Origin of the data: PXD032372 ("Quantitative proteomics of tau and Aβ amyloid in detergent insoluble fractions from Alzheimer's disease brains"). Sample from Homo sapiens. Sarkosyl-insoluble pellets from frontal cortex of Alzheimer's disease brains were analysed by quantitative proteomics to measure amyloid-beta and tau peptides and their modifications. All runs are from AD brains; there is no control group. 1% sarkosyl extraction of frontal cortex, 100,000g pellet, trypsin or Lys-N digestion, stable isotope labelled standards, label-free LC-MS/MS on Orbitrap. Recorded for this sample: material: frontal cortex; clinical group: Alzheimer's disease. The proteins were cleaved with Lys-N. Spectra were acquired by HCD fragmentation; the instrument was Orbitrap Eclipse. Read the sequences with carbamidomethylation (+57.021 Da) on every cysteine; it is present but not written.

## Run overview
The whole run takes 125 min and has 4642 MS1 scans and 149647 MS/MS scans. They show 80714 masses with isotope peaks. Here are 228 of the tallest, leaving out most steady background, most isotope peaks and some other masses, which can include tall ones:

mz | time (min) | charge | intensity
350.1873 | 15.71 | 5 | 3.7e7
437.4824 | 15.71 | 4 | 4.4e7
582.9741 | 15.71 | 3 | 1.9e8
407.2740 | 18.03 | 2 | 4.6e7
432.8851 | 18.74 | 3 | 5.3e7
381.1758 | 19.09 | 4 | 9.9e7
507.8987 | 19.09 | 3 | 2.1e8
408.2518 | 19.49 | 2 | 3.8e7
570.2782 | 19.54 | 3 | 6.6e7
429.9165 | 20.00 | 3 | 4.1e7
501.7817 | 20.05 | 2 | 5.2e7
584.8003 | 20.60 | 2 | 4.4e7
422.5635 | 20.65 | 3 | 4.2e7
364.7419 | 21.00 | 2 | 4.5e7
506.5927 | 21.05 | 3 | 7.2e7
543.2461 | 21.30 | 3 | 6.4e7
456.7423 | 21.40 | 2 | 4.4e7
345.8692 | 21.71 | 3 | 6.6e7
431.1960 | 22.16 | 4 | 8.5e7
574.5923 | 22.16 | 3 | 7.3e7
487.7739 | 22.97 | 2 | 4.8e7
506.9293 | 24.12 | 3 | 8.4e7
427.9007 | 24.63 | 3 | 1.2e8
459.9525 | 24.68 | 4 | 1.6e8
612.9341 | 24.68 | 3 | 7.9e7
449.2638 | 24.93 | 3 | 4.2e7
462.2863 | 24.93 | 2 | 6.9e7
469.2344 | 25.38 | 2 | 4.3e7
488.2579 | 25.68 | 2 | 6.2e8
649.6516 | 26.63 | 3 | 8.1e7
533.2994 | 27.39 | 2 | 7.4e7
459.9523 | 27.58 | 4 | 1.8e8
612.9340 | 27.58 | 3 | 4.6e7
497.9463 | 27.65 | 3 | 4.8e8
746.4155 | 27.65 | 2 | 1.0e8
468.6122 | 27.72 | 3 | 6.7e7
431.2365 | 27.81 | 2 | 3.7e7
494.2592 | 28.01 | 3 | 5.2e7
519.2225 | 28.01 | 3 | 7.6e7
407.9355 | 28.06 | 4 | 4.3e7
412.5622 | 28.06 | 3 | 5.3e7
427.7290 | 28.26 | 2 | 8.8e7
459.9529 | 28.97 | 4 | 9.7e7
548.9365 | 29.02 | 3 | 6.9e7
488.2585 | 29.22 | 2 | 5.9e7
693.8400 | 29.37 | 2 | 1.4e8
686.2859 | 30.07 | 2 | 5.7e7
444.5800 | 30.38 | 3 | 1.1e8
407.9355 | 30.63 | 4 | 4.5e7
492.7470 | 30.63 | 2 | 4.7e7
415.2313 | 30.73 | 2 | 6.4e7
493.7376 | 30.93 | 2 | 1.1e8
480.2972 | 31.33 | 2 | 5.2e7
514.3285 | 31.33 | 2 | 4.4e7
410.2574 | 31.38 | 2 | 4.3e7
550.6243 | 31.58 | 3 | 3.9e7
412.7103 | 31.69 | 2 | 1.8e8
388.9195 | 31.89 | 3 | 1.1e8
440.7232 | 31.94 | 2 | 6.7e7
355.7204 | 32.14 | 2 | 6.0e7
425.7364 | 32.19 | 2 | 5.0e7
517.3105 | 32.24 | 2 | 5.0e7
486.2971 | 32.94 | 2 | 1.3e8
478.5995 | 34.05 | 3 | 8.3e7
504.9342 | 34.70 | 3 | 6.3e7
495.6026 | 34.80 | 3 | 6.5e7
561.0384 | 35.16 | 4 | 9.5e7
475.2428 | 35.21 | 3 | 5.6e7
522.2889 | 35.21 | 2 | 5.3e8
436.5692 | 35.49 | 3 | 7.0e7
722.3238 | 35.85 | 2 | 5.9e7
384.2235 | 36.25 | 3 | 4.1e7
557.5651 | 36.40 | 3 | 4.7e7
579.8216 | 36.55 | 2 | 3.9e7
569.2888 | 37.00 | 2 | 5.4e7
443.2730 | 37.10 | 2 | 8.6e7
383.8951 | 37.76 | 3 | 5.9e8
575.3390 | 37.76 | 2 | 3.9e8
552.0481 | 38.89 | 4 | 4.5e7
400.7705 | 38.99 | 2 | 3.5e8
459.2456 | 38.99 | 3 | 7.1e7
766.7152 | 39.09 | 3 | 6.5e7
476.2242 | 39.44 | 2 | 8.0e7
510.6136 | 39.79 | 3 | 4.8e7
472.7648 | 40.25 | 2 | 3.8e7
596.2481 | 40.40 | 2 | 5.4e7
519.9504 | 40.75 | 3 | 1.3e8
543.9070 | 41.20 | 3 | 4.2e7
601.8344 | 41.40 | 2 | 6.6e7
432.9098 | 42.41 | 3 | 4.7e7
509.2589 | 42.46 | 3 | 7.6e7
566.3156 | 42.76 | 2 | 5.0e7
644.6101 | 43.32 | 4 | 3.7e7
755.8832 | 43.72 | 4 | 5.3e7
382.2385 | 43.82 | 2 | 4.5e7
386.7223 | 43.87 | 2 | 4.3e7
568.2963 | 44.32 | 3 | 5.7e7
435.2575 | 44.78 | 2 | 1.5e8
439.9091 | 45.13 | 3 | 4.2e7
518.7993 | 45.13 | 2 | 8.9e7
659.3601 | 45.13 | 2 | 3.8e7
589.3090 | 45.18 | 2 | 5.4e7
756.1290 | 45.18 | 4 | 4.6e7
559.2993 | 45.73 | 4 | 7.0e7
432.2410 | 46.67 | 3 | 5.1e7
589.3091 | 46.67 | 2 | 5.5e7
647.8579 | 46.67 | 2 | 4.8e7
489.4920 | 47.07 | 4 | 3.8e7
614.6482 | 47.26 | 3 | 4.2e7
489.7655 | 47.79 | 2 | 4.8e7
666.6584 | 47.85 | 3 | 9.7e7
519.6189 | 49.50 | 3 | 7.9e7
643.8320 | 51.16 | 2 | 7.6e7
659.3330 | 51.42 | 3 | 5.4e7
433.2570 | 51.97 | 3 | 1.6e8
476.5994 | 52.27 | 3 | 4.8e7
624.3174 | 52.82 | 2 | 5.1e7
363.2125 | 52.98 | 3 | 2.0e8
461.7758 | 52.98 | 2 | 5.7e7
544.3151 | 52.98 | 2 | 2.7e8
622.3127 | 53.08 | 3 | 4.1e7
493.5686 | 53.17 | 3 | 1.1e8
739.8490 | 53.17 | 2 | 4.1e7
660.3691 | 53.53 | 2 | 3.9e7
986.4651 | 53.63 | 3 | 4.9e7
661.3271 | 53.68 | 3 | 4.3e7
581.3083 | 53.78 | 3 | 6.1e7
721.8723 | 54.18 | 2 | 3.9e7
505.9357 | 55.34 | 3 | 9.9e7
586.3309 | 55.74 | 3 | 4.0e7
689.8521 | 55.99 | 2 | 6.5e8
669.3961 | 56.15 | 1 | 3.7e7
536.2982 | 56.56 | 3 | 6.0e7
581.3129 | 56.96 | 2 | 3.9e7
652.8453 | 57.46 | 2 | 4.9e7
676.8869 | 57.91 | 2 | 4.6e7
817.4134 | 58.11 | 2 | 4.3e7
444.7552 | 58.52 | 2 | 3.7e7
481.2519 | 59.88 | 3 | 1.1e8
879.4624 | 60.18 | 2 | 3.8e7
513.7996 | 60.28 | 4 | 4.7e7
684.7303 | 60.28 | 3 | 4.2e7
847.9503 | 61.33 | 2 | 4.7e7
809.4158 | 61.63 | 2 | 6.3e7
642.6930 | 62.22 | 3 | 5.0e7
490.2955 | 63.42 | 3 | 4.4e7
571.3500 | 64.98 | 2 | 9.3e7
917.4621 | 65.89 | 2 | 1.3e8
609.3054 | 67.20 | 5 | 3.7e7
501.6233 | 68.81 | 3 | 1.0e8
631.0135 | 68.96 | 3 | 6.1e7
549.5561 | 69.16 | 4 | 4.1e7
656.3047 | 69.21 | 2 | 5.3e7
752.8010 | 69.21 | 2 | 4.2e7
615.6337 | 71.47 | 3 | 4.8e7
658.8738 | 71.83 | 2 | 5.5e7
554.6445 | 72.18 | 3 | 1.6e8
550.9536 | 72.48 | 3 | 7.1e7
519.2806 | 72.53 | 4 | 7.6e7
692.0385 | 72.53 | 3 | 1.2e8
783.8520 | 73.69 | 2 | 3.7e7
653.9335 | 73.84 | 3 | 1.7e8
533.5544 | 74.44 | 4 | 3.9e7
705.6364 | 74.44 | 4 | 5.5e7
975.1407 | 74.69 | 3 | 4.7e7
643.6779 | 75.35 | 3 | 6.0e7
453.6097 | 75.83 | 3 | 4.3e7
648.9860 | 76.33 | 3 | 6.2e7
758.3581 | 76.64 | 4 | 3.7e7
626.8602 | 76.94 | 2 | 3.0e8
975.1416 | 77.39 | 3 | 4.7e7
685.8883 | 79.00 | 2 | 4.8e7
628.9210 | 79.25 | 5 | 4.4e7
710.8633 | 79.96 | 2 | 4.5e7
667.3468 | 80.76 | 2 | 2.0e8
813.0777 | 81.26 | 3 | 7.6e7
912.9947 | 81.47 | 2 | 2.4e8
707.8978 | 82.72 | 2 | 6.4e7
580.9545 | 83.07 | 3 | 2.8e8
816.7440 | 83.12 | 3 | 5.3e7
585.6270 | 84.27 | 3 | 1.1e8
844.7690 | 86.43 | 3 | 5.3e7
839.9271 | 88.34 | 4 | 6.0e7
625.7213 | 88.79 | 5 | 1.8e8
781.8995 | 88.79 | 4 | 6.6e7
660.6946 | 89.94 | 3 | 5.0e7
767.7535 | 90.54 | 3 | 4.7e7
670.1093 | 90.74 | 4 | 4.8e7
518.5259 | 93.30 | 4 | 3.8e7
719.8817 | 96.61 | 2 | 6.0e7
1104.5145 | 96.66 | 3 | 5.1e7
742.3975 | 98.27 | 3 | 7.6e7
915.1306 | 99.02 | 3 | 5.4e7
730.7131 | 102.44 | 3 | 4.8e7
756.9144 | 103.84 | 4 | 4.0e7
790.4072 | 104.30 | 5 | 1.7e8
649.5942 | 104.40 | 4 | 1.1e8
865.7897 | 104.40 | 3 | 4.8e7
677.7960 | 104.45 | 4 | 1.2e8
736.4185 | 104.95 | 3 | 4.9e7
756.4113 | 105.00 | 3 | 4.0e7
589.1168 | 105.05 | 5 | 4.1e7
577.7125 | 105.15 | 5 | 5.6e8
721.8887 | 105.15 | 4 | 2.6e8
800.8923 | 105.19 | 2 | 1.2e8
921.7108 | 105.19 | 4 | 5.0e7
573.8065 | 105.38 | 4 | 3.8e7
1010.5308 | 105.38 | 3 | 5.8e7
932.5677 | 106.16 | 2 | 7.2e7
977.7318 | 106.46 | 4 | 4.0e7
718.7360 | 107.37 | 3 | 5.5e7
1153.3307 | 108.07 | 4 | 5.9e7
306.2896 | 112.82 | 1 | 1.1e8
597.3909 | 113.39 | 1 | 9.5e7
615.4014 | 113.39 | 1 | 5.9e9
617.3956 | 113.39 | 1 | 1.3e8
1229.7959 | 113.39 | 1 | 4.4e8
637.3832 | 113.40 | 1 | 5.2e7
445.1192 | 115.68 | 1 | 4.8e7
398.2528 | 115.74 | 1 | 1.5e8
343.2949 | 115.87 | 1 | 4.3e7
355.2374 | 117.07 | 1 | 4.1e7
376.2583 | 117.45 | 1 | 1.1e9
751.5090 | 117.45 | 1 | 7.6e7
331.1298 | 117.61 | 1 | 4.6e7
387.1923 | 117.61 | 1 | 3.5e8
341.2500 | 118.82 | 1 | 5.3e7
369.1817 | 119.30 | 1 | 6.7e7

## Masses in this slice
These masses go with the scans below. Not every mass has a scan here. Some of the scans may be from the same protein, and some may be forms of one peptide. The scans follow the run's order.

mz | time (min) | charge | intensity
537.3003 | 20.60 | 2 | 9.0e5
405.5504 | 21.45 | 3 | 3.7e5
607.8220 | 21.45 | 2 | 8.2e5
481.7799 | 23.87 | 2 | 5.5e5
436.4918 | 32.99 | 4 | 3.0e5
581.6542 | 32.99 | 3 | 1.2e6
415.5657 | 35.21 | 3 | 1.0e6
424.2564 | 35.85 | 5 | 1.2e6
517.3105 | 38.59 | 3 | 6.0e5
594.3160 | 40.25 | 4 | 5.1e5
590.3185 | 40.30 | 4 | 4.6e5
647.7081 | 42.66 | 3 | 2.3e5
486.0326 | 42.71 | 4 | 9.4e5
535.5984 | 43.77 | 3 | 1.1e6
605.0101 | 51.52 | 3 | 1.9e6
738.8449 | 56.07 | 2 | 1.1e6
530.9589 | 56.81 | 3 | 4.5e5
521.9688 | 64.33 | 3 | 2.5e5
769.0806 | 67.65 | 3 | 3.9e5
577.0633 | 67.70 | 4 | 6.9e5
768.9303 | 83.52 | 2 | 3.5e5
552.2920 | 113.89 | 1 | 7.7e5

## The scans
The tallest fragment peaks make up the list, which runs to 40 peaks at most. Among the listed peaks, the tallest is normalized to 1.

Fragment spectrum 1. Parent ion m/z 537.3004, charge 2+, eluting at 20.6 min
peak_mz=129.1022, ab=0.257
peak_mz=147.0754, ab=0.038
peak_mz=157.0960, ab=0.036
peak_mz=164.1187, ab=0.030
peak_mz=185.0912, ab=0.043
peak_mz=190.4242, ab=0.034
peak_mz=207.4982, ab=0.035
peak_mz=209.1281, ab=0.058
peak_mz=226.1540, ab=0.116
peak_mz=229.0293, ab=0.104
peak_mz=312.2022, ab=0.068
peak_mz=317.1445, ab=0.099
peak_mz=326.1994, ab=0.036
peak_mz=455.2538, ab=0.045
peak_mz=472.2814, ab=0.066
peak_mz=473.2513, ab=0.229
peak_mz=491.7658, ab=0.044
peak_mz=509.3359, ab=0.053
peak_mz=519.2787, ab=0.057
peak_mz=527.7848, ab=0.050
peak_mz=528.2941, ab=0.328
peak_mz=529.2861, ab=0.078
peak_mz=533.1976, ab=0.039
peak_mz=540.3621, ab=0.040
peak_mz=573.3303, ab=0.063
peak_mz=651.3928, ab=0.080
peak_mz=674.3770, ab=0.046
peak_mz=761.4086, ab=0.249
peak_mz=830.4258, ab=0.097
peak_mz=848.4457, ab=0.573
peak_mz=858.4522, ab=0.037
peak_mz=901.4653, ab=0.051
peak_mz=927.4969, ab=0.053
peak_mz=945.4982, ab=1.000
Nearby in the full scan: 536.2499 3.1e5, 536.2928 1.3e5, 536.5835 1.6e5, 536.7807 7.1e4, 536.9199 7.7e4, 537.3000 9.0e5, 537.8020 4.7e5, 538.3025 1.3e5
Fragment assignments:
y4: 472.2814
y5: 573.3303
y6: 674.3770
y7: 761.4086
y8: 848.4457
y9: 945.4982
y9++: 473.2513
b2: 226.1540
y4-NH3: 455.2538
y8-H2O: 830.4258
y9-H2O: 927.4969
b2-NH3: 209.1281
precursor-H2O++: 528.2941
int. PS-CO: 157.0960
int. PS: 185.0912
Rank 1: KPSSTTPRLS - confident, 99%

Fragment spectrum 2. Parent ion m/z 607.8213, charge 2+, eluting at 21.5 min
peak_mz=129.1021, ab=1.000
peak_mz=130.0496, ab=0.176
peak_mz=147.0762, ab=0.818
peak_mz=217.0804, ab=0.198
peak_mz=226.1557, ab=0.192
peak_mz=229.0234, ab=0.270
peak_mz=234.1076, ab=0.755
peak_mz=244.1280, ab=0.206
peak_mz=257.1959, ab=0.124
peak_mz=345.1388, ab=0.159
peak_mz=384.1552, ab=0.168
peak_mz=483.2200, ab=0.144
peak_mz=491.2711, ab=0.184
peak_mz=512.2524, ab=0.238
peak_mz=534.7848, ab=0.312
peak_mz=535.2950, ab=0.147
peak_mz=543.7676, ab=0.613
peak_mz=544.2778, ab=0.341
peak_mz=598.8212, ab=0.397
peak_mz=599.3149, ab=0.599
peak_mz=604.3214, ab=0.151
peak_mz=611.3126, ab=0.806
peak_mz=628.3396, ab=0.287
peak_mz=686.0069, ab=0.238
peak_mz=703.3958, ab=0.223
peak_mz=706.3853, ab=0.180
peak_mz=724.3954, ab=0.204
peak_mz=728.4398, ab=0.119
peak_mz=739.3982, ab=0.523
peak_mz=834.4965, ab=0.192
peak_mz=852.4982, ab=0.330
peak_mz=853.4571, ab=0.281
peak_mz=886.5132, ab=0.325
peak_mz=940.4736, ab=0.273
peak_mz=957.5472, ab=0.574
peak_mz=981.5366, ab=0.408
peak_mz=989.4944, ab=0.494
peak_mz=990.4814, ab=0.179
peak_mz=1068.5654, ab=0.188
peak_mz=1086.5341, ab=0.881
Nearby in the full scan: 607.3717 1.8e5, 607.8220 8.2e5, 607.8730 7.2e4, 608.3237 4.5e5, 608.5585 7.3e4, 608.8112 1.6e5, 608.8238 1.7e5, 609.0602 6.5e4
Fragment assignments:
y1: 147.0762
y2: 234.1076
y5: 604.3214
y6: 703.3958
y10: 989.4944
y11: 1086.5341
y11++: 543.7676
b2: 226.1557
b6: 512.2524
b7: 611.3126
b8: 739.3982
b9: 852.4982
b10: 981.5366
b10++: 491.2711
b11: 1068.5654
b11++: 534.7848
y1-NH3: 130.0496
y2-NH3: 217.0804
y3-H2O: 345.1388
b9-H2O: 834.4965
precursor-H2O++: 598.8212
precursor-NH3++: 599.3149
int. PGGGDV: 483.2200
Rank 1: KPGGGDVKIESQ - confident, 99%

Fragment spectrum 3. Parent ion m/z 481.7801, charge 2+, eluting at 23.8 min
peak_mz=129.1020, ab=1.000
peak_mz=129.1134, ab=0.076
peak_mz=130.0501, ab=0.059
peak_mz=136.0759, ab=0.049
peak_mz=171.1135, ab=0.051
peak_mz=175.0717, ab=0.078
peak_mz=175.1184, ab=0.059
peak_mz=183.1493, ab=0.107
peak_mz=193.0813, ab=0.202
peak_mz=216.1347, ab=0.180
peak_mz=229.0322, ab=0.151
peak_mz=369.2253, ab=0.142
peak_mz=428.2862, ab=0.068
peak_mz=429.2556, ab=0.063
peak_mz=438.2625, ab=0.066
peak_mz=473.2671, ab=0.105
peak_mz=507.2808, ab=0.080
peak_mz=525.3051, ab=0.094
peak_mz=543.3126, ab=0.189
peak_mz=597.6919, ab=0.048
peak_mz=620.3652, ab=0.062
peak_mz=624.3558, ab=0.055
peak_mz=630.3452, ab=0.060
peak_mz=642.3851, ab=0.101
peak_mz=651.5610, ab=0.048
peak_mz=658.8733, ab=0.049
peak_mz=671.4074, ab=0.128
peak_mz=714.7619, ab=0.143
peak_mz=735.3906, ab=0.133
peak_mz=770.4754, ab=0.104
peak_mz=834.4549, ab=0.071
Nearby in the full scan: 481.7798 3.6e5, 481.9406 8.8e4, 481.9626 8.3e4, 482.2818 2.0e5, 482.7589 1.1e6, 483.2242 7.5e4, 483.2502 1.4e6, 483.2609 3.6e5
Fragment assignments:
y2: 193.0813
y5: 507.2808
y6: 620.3652
y7: 735.3906
y8: 834.4549
b5: 543.3126
b6: 671.4074
b7: 770.4754
b8++: 429.2556
y2-H2O: 175.0717
b5-H2O: 525.3051
precursor-NH3++: 473.2671
int. ISKV: 428.2862
Rank 1: KVDISKVSS - confident, 99%

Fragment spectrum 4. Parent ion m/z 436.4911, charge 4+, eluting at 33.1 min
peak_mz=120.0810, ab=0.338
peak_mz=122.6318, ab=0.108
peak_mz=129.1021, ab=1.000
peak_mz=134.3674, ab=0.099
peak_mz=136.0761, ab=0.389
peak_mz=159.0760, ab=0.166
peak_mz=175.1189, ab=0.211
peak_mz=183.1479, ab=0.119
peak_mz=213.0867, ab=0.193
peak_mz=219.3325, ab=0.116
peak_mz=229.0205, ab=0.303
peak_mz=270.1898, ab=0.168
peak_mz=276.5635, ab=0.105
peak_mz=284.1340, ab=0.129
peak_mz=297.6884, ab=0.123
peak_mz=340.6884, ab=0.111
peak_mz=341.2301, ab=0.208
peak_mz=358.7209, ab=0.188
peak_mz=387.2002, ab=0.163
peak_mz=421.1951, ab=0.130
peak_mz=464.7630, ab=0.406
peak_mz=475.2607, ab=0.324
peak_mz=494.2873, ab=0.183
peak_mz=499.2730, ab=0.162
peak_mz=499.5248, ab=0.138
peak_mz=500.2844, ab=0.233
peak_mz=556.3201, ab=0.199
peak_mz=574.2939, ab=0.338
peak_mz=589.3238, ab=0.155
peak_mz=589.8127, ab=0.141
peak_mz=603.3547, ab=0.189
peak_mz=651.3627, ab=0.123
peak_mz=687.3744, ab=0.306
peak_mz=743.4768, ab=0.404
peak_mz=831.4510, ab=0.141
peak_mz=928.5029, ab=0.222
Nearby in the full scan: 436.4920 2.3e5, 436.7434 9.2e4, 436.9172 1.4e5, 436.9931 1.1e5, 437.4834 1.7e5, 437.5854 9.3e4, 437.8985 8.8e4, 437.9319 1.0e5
Fragment assignments:
y4: 475.2607
y5: 603.3547
y6++: 358.7209
y8: 928.5029
y8++: 464.7630
y9++: 500.2844
b2: 270.1898
b3: 341.2301
b5: 556.3201
Rank 1: RLATNTSAPDLKNVRS - confident, 99%

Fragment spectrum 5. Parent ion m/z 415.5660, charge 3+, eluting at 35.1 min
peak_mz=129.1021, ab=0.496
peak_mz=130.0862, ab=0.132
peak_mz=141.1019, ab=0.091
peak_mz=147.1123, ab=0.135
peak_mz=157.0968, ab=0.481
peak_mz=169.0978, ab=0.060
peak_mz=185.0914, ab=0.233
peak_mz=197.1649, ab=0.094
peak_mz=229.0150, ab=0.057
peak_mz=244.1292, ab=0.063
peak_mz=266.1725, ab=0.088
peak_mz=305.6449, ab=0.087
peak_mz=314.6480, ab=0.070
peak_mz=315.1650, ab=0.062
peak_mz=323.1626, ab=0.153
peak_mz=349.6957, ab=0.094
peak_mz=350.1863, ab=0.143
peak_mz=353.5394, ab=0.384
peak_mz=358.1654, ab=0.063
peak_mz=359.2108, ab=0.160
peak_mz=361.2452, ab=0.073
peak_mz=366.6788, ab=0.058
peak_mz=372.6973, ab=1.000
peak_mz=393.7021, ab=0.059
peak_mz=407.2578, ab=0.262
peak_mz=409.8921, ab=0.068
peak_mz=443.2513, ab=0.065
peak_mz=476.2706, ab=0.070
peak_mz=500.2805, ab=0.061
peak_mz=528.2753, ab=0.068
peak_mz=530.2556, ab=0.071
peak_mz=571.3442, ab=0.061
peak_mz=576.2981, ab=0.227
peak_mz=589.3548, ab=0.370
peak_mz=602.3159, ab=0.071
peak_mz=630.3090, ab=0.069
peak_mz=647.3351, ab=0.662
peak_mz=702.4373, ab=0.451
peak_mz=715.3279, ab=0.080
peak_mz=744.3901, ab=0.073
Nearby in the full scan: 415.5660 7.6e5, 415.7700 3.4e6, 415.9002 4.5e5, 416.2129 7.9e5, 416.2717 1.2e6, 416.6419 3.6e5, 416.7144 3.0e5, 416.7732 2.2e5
Fragment assignments: none made
Rank 1: not identified

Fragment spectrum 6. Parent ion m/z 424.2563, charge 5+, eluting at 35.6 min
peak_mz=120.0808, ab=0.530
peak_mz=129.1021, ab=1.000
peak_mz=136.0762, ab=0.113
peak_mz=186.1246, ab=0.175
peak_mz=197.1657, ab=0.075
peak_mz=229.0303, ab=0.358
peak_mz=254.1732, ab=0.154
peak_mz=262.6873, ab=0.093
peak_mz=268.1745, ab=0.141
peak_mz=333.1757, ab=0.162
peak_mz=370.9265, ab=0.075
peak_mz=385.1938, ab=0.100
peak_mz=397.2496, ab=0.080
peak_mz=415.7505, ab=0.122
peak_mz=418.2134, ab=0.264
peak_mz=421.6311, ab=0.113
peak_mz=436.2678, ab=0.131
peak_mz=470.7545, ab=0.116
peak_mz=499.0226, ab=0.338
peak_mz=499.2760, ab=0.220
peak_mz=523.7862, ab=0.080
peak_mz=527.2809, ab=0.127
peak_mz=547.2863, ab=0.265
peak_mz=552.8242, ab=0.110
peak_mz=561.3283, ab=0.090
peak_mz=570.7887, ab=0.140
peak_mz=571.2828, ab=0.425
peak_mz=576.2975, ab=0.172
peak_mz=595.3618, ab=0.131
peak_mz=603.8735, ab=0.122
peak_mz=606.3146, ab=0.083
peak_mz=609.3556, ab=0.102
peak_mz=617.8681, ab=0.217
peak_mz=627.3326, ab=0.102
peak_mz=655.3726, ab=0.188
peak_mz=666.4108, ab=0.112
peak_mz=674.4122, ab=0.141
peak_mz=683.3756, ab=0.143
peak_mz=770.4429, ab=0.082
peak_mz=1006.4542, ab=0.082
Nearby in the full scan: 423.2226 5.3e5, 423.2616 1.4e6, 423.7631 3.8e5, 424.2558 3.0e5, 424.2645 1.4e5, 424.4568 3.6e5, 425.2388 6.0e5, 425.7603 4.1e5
Fragment assignments:
y7: 770.4429
b11++: 561.3283
b12++: 617.8681
b13++: 674.4122
y6-H2O: 655.3726
b2-NH3: 268.1745
b4-NH3: 436.2678
b11-NH3++: 552.8242
b12-NH3++: 609.3556
Rank 1: KRPAVASARPSILPSKDVKP - tentative, 60%; or anything else - tentative, 40%

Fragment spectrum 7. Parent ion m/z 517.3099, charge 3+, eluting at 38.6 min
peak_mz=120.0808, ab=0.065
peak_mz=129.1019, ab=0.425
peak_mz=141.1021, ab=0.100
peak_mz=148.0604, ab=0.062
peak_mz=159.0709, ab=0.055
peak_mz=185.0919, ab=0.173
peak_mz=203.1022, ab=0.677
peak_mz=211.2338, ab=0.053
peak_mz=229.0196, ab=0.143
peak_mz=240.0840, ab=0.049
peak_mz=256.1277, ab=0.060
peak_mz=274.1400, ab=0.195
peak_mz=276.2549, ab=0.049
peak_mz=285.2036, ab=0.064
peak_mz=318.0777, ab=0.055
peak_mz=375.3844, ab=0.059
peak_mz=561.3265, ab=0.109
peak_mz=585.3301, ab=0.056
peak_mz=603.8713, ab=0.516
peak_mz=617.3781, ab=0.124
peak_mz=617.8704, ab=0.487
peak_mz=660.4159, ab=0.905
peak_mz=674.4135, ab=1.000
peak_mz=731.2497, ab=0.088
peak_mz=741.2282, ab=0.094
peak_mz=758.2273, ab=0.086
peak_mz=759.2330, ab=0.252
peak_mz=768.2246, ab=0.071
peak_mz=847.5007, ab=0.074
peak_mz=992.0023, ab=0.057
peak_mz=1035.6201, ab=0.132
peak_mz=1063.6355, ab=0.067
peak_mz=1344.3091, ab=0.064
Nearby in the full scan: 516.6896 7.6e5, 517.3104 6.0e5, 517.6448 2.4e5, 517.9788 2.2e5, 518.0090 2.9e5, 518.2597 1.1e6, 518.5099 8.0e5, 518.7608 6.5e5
Fragment assignments:
y2: 203.1022
b2: 285.2036
b11++: 561.3265
b12++: 617.8704
b13++: 674.4135
y2-H2O: 185.0919
Rank 1: KRPAVASARPSILPS - fairly confident, 90%

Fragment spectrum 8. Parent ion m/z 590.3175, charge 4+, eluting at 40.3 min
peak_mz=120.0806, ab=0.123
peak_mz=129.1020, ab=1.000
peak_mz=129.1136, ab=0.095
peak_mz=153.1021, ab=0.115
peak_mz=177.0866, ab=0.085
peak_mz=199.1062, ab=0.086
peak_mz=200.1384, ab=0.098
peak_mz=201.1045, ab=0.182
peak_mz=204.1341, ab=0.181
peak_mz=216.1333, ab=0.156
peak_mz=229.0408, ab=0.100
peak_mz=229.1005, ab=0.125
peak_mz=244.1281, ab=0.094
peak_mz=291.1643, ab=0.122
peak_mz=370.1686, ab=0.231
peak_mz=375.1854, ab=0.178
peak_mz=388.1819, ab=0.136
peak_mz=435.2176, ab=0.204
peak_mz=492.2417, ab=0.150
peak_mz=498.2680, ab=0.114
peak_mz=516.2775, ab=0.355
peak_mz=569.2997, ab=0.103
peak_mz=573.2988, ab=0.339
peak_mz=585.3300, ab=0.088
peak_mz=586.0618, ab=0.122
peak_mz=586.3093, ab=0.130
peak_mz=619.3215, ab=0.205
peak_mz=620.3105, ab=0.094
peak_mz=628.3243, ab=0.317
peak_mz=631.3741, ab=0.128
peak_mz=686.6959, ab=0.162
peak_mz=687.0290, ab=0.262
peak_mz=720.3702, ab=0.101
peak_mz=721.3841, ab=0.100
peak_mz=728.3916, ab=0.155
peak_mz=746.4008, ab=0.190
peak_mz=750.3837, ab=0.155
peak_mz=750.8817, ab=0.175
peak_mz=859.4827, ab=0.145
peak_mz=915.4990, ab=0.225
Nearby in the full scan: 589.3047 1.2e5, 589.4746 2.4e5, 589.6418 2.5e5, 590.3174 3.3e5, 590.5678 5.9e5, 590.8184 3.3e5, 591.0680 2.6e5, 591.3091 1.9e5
Fragment assignments:
y2: 177.0866
y4: 375.1854
y6: 631.3741
y7: 746.4008
y8: 859.4827
y19+++: 686.6959
y20+++: 720.3702
b2: 200.1384
b12++: 628.3243
b14++: 750.3837
b17+++: 619.3215
y7-H2O: 728.3916
precursor-NH3++++: 586.0618
imm(F): 120.0806
imm(R): 129.1136
precursor-NH3++++ M+1: 586.3093
y19+++ M+1: 687.0290
b14++ M+1: 750.8817
Rank 1: KATPMPSRPSTTPFIDKKPTSA - fairly confident, 90%

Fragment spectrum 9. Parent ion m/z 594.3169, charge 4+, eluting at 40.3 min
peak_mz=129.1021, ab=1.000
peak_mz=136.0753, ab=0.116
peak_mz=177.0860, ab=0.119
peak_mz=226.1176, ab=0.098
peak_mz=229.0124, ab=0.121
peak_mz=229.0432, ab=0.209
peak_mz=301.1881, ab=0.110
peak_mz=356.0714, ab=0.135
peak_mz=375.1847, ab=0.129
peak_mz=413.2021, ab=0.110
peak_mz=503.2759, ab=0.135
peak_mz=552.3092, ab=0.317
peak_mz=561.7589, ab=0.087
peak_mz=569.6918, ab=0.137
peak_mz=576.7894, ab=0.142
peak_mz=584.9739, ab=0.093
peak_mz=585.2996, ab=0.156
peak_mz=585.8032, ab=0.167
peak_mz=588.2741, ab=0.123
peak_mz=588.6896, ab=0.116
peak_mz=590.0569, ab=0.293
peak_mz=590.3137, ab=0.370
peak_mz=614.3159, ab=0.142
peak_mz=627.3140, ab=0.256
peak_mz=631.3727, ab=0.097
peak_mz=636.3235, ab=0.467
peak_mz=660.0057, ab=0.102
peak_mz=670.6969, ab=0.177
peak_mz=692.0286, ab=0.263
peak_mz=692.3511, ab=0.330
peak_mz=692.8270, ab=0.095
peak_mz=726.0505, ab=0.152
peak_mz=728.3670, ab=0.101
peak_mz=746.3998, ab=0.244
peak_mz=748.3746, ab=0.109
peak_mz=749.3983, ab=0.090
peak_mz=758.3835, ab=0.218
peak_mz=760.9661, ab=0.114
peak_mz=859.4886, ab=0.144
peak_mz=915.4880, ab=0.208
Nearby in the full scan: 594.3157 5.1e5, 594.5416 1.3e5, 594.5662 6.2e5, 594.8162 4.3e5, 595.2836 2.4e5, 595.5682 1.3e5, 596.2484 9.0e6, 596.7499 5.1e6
Compared with scan 8, the neutral mass is about 16.00 Da heavier. Recurring here: scan 8's y2, y4, y6, y7 and y8. Shifted by that mass, divided by the ion's charge: scan 8's b12++ to 636.3235, b14++ to 758.3835, y19+++ to 692.0286.
Fragment assignments:
y2: 177.0860
y4: 375.1847
y5: 503.2759
y6: 631.3727
y7: 746.3998
y8: 859.4886
y10++: 552.3092
y17++: 915.4880
y19+++: 692.0286
y21+++: 749.3983
b3: 301.1881
b11++: 585.8032
b12++: 636.3235
b14++: 758.3835
b11-H2O++: 576.7894
b12-H2O++: 627.3140
precursor-NH3++++: 590.0569
Rank 1: KATPM(+15.99)PSRPSTTPFIDKKPTSA - confident, 99%

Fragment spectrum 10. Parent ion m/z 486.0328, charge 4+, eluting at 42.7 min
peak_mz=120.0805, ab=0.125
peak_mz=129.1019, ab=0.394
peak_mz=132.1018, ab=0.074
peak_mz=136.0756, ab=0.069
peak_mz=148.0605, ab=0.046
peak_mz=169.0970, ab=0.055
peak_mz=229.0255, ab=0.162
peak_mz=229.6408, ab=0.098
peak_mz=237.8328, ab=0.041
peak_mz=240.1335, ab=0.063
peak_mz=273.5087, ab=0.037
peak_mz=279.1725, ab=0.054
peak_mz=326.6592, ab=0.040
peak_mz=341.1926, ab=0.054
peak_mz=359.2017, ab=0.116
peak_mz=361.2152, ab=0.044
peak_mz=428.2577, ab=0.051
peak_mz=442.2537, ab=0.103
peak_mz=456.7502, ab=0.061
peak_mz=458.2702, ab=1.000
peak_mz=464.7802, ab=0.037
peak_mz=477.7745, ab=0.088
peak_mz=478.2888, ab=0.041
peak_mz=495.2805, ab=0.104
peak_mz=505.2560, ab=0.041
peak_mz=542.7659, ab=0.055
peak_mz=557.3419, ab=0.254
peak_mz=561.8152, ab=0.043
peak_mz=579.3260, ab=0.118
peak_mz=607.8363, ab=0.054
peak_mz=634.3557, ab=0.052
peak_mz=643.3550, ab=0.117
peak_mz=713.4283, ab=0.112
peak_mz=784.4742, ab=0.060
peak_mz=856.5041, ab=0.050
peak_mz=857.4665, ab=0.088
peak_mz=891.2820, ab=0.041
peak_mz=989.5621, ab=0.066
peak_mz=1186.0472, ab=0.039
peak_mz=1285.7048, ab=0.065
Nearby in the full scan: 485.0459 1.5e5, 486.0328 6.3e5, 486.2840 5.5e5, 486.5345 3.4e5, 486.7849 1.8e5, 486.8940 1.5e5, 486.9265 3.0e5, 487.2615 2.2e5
Fragment assignments:
y3: 361.2152
y4: 458.2702
y4++: 229.6408
y5: 557.3419
y5++: 279.1725
y7: 713.4283
y8: 784.4742
y9++: 428.2577
b2++: 129.1019
b10: 989.5621
b10++: 495.2805
b12++: 579.3260
b14: 1285.7048
b14++: 643.3550
b14-H2O++: 634.3557
int. AP: 169.0970
int. APA: 240.1335
int. PSR: 341.1926
Rank 1: KKTTTLSGTAPAAGVVPSRV - fairly confident, 90%

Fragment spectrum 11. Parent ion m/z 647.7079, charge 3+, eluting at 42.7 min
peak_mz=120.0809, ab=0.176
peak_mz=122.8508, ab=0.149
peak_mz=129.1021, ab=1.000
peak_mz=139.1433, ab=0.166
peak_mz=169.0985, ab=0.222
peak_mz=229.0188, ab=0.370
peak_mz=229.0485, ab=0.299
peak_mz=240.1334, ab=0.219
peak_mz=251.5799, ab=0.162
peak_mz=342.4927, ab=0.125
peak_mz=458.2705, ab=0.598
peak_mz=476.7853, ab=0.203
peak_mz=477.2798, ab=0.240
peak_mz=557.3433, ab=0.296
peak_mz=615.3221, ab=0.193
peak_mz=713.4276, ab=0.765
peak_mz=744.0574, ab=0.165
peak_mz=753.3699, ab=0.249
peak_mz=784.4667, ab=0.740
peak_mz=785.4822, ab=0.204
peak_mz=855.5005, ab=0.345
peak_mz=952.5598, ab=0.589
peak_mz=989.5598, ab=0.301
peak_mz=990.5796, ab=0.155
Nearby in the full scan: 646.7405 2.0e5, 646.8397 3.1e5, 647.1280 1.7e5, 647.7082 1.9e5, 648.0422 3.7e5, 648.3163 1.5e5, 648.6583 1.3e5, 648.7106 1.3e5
The same neutral mass as scan 10, at another charge and at about the same time. Shared peaks include that scan's b2++, b10, y4, y5, y7 and y8.
Fragment assignments:
y4: 458.2705
y5: 557.3433
y7: 713.4276
y8: 784.4667
y9: 855.5005
y10: 952.5598
y10++: 476.7853
b2++: 129.1021
b10: 989.5598
int. AP: 169.0985
int. APA: 240.1334
Rank 1: KKTTTLSGTAPAAGVVPSRV - fairly confident, 90%

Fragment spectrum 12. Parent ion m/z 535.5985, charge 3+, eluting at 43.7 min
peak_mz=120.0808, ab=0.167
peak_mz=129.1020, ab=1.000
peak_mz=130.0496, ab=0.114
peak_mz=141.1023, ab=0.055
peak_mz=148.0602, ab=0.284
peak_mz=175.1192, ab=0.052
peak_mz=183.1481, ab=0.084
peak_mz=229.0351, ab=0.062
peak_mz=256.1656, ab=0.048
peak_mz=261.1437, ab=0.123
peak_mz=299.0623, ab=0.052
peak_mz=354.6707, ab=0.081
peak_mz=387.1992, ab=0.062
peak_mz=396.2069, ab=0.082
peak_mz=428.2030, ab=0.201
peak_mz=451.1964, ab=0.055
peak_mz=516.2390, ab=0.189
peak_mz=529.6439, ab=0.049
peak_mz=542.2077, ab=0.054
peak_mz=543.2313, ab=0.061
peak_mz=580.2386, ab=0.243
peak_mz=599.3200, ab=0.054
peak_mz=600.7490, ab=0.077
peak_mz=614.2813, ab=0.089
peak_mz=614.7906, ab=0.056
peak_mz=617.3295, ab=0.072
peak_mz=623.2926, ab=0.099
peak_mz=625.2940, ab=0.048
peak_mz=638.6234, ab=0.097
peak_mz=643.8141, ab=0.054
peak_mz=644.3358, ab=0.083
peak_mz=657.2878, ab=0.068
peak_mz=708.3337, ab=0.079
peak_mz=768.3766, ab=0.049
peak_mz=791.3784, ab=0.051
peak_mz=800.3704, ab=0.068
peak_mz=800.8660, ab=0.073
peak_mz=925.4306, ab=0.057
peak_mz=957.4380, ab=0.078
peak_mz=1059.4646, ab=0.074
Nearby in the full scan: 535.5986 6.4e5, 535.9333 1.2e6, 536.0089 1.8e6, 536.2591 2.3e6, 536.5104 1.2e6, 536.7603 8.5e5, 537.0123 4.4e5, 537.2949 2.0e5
Fragment assignments:
y1: 148.0602
y2: 261.1437
b2++: 129.1020
b11++: 623.2926
y1-H2O: 130.0496
b11-H2O++: 614.2813
b11-NH3++: 614.7906
int. PAEED: 542.2077
Rank 1: KKCSLPAEEDSVLE - fairly confident, 90%

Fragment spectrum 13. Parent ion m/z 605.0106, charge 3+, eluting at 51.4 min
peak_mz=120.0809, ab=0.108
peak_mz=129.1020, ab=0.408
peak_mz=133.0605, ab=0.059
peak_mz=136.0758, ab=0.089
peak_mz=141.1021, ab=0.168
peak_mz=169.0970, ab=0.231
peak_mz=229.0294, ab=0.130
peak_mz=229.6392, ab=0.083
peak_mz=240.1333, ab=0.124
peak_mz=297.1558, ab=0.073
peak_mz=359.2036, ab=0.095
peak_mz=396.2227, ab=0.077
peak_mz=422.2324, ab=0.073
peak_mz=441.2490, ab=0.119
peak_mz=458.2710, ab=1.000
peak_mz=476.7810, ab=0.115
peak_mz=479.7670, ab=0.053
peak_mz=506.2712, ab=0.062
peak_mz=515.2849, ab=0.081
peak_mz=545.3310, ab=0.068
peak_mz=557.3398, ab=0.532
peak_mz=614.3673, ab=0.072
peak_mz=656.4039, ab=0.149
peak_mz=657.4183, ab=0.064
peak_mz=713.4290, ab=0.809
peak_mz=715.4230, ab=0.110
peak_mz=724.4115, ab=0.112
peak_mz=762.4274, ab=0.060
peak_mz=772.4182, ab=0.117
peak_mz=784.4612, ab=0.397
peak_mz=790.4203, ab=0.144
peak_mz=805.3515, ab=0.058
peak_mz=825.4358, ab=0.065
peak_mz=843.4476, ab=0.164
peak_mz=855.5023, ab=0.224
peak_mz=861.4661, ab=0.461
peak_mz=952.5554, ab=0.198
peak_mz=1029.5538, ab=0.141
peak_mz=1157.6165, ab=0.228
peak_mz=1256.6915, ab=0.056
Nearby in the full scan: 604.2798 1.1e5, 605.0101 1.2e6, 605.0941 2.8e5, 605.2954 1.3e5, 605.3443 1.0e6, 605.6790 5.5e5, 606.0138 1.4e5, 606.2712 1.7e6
Compared with scan 11, the neutral mass is about 128.09 Da lighter. The peaks in common include scan 11's y4, y5, y7, y8, y9, y10 and y10++. Shifted by that mass: that scan's b10 to 861.4661 (b9 here).
Fragment assignments:
y4: 458.2710
y4++: 229.6392
y5: 557.3398
y6: 656.4039
y7: 713.4290
y8: 784.4612
y9: 855.5023
y10: 952.5554
y10++: 476.7810
b5: 545.3310
b9: 861.4661
b10++: 479.7670
b11: 1029.5538
b11++: 515.2849
b13: 1157.6165
b14: 1256.6915
y4-NH3: 441.2490
b8-H2O: 772.4182
b9-H2O: 843.4476
b9-H2O++: 422.2324
b11-H2O++: 506.2712
int. AP-CO: 141.1021
int. AP: 169.0970
int. APA: 240.1333
int. PAAG: 297.1558
int. PAAGV: 396.2227
Rank 1: KTTTLSGTAPAAGVVPSRV - confident, 99%

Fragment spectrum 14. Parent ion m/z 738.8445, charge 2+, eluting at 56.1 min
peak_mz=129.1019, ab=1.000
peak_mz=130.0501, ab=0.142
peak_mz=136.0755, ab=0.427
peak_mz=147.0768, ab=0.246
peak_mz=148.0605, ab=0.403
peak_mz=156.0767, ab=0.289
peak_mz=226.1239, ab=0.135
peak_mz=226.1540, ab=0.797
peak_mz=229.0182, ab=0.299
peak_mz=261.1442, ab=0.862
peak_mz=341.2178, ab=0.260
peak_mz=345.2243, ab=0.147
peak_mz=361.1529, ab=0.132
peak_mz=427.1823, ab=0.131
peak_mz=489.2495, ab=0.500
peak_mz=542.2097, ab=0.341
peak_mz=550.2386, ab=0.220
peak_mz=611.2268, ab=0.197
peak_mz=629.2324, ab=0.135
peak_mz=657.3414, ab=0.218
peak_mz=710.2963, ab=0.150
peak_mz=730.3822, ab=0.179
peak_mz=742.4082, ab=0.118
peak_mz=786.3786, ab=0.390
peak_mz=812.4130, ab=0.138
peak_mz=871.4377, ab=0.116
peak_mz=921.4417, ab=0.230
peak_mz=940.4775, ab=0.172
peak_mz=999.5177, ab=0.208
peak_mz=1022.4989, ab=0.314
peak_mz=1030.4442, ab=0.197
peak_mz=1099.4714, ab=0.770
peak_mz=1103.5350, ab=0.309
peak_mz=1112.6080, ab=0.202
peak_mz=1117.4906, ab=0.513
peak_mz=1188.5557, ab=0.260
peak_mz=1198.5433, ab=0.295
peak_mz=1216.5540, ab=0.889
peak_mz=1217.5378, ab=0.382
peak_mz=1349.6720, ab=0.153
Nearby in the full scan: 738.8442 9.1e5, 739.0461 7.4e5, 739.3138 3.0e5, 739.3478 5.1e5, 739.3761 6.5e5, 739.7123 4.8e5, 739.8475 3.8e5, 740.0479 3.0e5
Fragment assignments:
y1: 148.0605
y2: 261.1442
y11: 1188.5557
b4: 489.2495
b6: 657.3414
b7: 786.3786
b9: 1030.4442
b10: 1117.4906
b11: 1216.5540
y1-H2O: 130.0501
b10-H2O: 1099.4714
b10-H2O++: 550.2386
b11-H2O: 1198.5433
int. CSL: 361.1529
int. PAEE: 427.1823
int. PAEED: 542.2097
Rank 1: KCSLPAEEDSVLE - confident, 99%
Likely interfering peptide: KKNEELEQLYQDQEVPKP/3 at m/z 739.04, with y3 341.2178, b6 742.4082, y7 812.4130, y8 940.4775, b8 999.5177, y9 1103.5350

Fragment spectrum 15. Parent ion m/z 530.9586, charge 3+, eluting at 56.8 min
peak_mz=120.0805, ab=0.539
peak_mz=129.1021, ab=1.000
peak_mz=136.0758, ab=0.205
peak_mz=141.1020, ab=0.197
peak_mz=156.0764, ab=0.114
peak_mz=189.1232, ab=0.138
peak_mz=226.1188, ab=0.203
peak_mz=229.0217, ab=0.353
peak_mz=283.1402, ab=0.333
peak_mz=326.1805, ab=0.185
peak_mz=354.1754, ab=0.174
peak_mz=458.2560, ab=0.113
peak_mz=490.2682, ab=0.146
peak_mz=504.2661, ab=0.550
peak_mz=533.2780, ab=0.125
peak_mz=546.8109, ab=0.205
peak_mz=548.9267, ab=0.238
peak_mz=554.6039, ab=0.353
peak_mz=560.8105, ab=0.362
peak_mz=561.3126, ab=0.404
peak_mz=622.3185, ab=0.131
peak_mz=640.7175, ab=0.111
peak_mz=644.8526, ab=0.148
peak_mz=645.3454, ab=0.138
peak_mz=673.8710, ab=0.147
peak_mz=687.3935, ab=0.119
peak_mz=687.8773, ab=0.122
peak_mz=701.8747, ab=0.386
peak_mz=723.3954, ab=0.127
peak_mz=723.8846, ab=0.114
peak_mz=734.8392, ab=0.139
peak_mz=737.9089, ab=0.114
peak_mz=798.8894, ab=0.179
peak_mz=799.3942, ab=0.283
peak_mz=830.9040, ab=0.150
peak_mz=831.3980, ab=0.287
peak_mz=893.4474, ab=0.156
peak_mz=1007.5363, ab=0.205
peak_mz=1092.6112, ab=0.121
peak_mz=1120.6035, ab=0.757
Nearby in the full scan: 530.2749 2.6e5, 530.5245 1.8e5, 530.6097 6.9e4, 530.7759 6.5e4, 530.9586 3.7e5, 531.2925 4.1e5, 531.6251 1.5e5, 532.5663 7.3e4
Fragment assignments:
y2: 189.1232
b10++: 504.2661
b11: 1120.6035
b11++: 560.8105
b13++: 644.8526
b15++: 701.8747
a11: 1092.6112
int. PAG: 226.1188
int. PAGG: 283.1402
int. PAGGA: 354.1754
b11++ M+1: 561.3126
Rank 1: KVGSLDNVGHLPAGGAV - fairly confident, 90%

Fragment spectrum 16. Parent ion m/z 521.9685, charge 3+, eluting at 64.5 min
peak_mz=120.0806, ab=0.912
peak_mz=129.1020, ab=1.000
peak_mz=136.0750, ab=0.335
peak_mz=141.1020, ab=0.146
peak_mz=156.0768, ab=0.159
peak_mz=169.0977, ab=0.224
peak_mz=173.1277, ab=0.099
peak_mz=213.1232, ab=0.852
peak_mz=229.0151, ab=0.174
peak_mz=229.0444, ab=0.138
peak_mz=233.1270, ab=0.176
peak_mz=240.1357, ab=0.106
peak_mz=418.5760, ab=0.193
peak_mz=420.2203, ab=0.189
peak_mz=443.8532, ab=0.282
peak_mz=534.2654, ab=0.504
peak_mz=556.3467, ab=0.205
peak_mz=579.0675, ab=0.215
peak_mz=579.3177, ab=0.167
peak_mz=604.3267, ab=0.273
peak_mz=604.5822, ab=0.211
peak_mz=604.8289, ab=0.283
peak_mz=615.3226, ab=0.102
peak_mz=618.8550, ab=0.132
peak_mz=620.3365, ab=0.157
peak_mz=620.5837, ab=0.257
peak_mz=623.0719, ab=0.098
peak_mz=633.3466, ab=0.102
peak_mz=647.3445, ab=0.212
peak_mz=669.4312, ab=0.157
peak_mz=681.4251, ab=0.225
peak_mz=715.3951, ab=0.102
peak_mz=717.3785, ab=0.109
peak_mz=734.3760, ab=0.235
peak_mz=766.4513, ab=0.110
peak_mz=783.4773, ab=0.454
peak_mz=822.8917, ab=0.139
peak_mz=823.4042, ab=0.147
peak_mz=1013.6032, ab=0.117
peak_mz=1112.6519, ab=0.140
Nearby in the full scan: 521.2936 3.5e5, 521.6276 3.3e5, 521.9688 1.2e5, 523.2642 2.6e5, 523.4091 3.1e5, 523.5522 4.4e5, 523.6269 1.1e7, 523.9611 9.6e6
Fragment assignments:
y2: 213.1232
b2++: 129.1020
b11: 1112.6519
int. PAA: 240.1357
Rank 1: KKPMSLASGLVPAAPP - tentative, 60%; or anything else - tentative, 40%
Likely interfering peptide: KPLTIGAFSLNSRTG/3 at m/z 521.29, with y4 420.2203, y5 534.2654, y6 647.3445, b7 681.4251, y7 734.3760

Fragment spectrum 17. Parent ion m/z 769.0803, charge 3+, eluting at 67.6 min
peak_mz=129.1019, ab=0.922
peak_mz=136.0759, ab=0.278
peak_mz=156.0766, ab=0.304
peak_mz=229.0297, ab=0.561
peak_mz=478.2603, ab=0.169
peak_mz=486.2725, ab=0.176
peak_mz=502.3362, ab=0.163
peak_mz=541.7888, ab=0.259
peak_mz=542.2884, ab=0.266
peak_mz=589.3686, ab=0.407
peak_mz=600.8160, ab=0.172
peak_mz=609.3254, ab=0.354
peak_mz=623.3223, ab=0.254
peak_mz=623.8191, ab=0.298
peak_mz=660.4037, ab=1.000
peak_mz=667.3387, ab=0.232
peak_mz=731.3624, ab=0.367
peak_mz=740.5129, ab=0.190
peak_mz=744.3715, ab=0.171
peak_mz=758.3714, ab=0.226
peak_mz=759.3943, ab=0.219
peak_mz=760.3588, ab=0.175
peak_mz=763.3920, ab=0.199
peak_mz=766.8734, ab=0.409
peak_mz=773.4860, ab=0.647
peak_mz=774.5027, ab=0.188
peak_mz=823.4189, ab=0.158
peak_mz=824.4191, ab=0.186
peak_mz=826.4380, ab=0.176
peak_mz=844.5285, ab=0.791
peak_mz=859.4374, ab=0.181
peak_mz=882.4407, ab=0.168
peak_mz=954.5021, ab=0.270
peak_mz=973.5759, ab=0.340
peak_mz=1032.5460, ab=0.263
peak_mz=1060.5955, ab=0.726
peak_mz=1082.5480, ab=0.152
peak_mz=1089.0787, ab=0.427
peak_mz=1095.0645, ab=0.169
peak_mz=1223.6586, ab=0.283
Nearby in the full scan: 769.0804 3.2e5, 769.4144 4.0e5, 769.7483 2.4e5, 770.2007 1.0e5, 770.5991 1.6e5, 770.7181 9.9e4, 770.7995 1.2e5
Fragment assignments:
y4: 502.3362
y5: 589.3686
y6: 660.4037
y7: 773.4860
y8: 844.5285
y9: 973.5759
y10: 1060.5955
y11: 1223.6586
y19++: 1089.0787
b7: 826.4380
b8: 954.5021
b9++: 541.7888
b10++: 623.3223
b12++: 731.3624
b13++: 766.8734
b14++: 823.4189
b13-NH3++: 758.3714
precursor-NH3+++: 763.3920
imm(Y): 136.0759
b9++ M+1: 542.2884
b10++ M+1: 623.8191
Rank 1: KNLNREAQQYSEALASTRIL - confident, 99%

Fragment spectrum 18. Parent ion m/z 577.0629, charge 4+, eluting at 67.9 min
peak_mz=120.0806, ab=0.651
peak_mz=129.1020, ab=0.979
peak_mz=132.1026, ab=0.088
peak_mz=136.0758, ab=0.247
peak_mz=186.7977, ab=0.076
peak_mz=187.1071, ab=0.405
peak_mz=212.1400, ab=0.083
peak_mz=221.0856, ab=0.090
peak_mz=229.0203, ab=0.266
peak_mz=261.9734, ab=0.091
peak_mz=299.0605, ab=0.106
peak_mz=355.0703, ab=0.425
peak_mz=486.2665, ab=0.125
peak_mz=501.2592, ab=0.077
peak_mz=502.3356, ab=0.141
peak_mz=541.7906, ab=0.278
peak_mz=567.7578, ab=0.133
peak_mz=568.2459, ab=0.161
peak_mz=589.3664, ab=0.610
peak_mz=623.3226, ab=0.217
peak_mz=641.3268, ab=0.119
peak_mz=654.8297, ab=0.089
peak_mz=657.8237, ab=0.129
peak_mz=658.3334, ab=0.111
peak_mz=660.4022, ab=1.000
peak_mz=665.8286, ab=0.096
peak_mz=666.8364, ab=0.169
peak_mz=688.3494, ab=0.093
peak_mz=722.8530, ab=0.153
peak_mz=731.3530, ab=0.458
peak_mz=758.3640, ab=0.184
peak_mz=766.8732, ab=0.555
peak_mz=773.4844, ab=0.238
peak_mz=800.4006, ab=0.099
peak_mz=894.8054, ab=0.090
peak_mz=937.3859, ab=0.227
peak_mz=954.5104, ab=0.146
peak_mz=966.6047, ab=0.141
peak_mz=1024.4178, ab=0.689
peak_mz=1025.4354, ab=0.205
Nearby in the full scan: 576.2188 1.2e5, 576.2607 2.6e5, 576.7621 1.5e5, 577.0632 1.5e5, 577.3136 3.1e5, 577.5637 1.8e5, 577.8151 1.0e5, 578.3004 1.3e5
The same neutral mass as scan 17, in a different charge state and at about the same time. The peaks in common include that scan's b9++, b10++, b12++, b13++, y4, y5, y6 and y7.
Fragment assignments:
y1: 132.1026
y4: 502.3356
y5: 589.3664
y6: 660.4022
y7: 773.4844
b8: 954.5104
b9++: 541.7906
b10++: 623.3226
b11++: 666.8364
b12++: 731.3530
b13++: 766.8732
b11-H2O++: 657.8237
b11-NH3++: 658.3334
b12-NH3++: 722.8530
b13-NH3++: 758.3640
imm(Y): 136.0758
Rank 1: KNLNREAQQYSEALASTRIL - confident, 99%

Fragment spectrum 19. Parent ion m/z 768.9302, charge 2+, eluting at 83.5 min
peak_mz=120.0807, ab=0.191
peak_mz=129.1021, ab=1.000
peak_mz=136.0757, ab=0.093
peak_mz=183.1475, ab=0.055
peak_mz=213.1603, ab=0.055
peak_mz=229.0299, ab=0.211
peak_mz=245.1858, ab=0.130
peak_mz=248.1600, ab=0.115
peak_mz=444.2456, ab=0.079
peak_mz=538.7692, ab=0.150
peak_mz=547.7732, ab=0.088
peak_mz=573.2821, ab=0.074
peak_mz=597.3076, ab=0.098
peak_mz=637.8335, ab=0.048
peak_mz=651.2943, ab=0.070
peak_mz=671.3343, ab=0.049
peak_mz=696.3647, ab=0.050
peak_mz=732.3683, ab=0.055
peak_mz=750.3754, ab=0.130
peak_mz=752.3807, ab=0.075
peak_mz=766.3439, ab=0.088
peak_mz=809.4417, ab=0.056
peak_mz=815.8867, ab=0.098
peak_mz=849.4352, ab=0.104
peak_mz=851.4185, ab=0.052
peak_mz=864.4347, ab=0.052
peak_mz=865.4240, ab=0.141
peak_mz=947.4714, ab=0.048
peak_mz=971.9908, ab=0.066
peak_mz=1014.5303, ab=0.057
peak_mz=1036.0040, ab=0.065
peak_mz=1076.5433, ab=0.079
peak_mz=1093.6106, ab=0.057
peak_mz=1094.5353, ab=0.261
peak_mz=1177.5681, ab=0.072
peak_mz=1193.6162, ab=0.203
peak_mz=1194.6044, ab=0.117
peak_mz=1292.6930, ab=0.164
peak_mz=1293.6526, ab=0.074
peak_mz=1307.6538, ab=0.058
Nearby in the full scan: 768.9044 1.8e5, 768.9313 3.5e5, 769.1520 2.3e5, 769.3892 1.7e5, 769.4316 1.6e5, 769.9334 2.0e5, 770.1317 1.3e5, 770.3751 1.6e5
Fragment assignments:
y2: 245.1858
y10: 1093.6106
b4: 444.2456
b10: 1094.5353
b10++: 547.7732
b11: 1193.6162
b11++: 597.3076
b10-H2O++: 538.7692
b12-H2O++: 637.8335
int. PPPETE: 651.2943
Rank 1: KDVTPPPETEVVLI - fairly confident, 90%

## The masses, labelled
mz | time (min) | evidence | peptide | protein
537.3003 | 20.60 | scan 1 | KPSSTTPRLS | MAP4
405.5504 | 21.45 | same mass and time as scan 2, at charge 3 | KPGGGDVKIESQ | MAP4
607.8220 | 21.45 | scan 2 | KPGGGDVKIESQ | MAP4
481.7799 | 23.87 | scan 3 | KVDISKVSS | MAP4
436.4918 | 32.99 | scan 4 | RLATNTSAPDLKNVRS | MAP4
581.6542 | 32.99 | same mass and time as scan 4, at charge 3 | RLATNTSAPDLKNVRS | MAP4
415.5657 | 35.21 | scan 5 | no label | -
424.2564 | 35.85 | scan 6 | KRPAVASARPSILPSKDVKP (uncertain) | MAP4, if the peptide is right
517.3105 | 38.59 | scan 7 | KRPAVASARPSILPS | MAP4
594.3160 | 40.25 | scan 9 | KATPM(+15.99)PSRPSTTPFIDKKPTSA | MAP4
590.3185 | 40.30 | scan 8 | KATPMPSRPSTTPFIDKKPTSA | MAP4
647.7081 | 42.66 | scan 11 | KKTTTLSGTAPAAGVVPSRV | MAP4
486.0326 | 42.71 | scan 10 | KKTTTLSGTAPAAGVVPSRV | MAP4
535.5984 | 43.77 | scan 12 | KKCSLPAEEDSVLE | MAP4
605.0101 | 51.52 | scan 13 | KTTTLSGTAPAAGVVPSRV | MAP4
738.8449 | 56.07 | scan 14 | KCSLPAEEDSVLE | MAP4
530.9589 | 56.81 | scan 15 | KVGSLDNVGHLPAGGAV | MAP4
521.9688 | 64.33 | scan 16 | KKPMSLASGLVPAAPP (uncertain) | MAP4, if the peptide is right
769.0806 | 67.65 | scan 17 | KNLNREAQQYSEALASTRIL | GLIPR2
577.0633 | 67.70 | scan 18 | KNLNREAQQYSEALASTRIL | GLIPR2
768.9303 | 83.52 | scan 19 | KDVTPPPETEVVLI | MAP4
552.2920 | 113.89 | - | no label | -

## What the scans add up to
- Scans 1, 2, 3, 4, 7, 8, 9, 10, 11, 12, 13, 14, 15 and 19: 12 peptides of Microtubule-associated protein 4 (MAP4, P27816). These scans cover residues 518-531, 633-646, 754-768, 870-937, 1029-1037, 1048-1059 and 1070-1086 of its 1152 residues. Scans 6 and 16 may belong here too.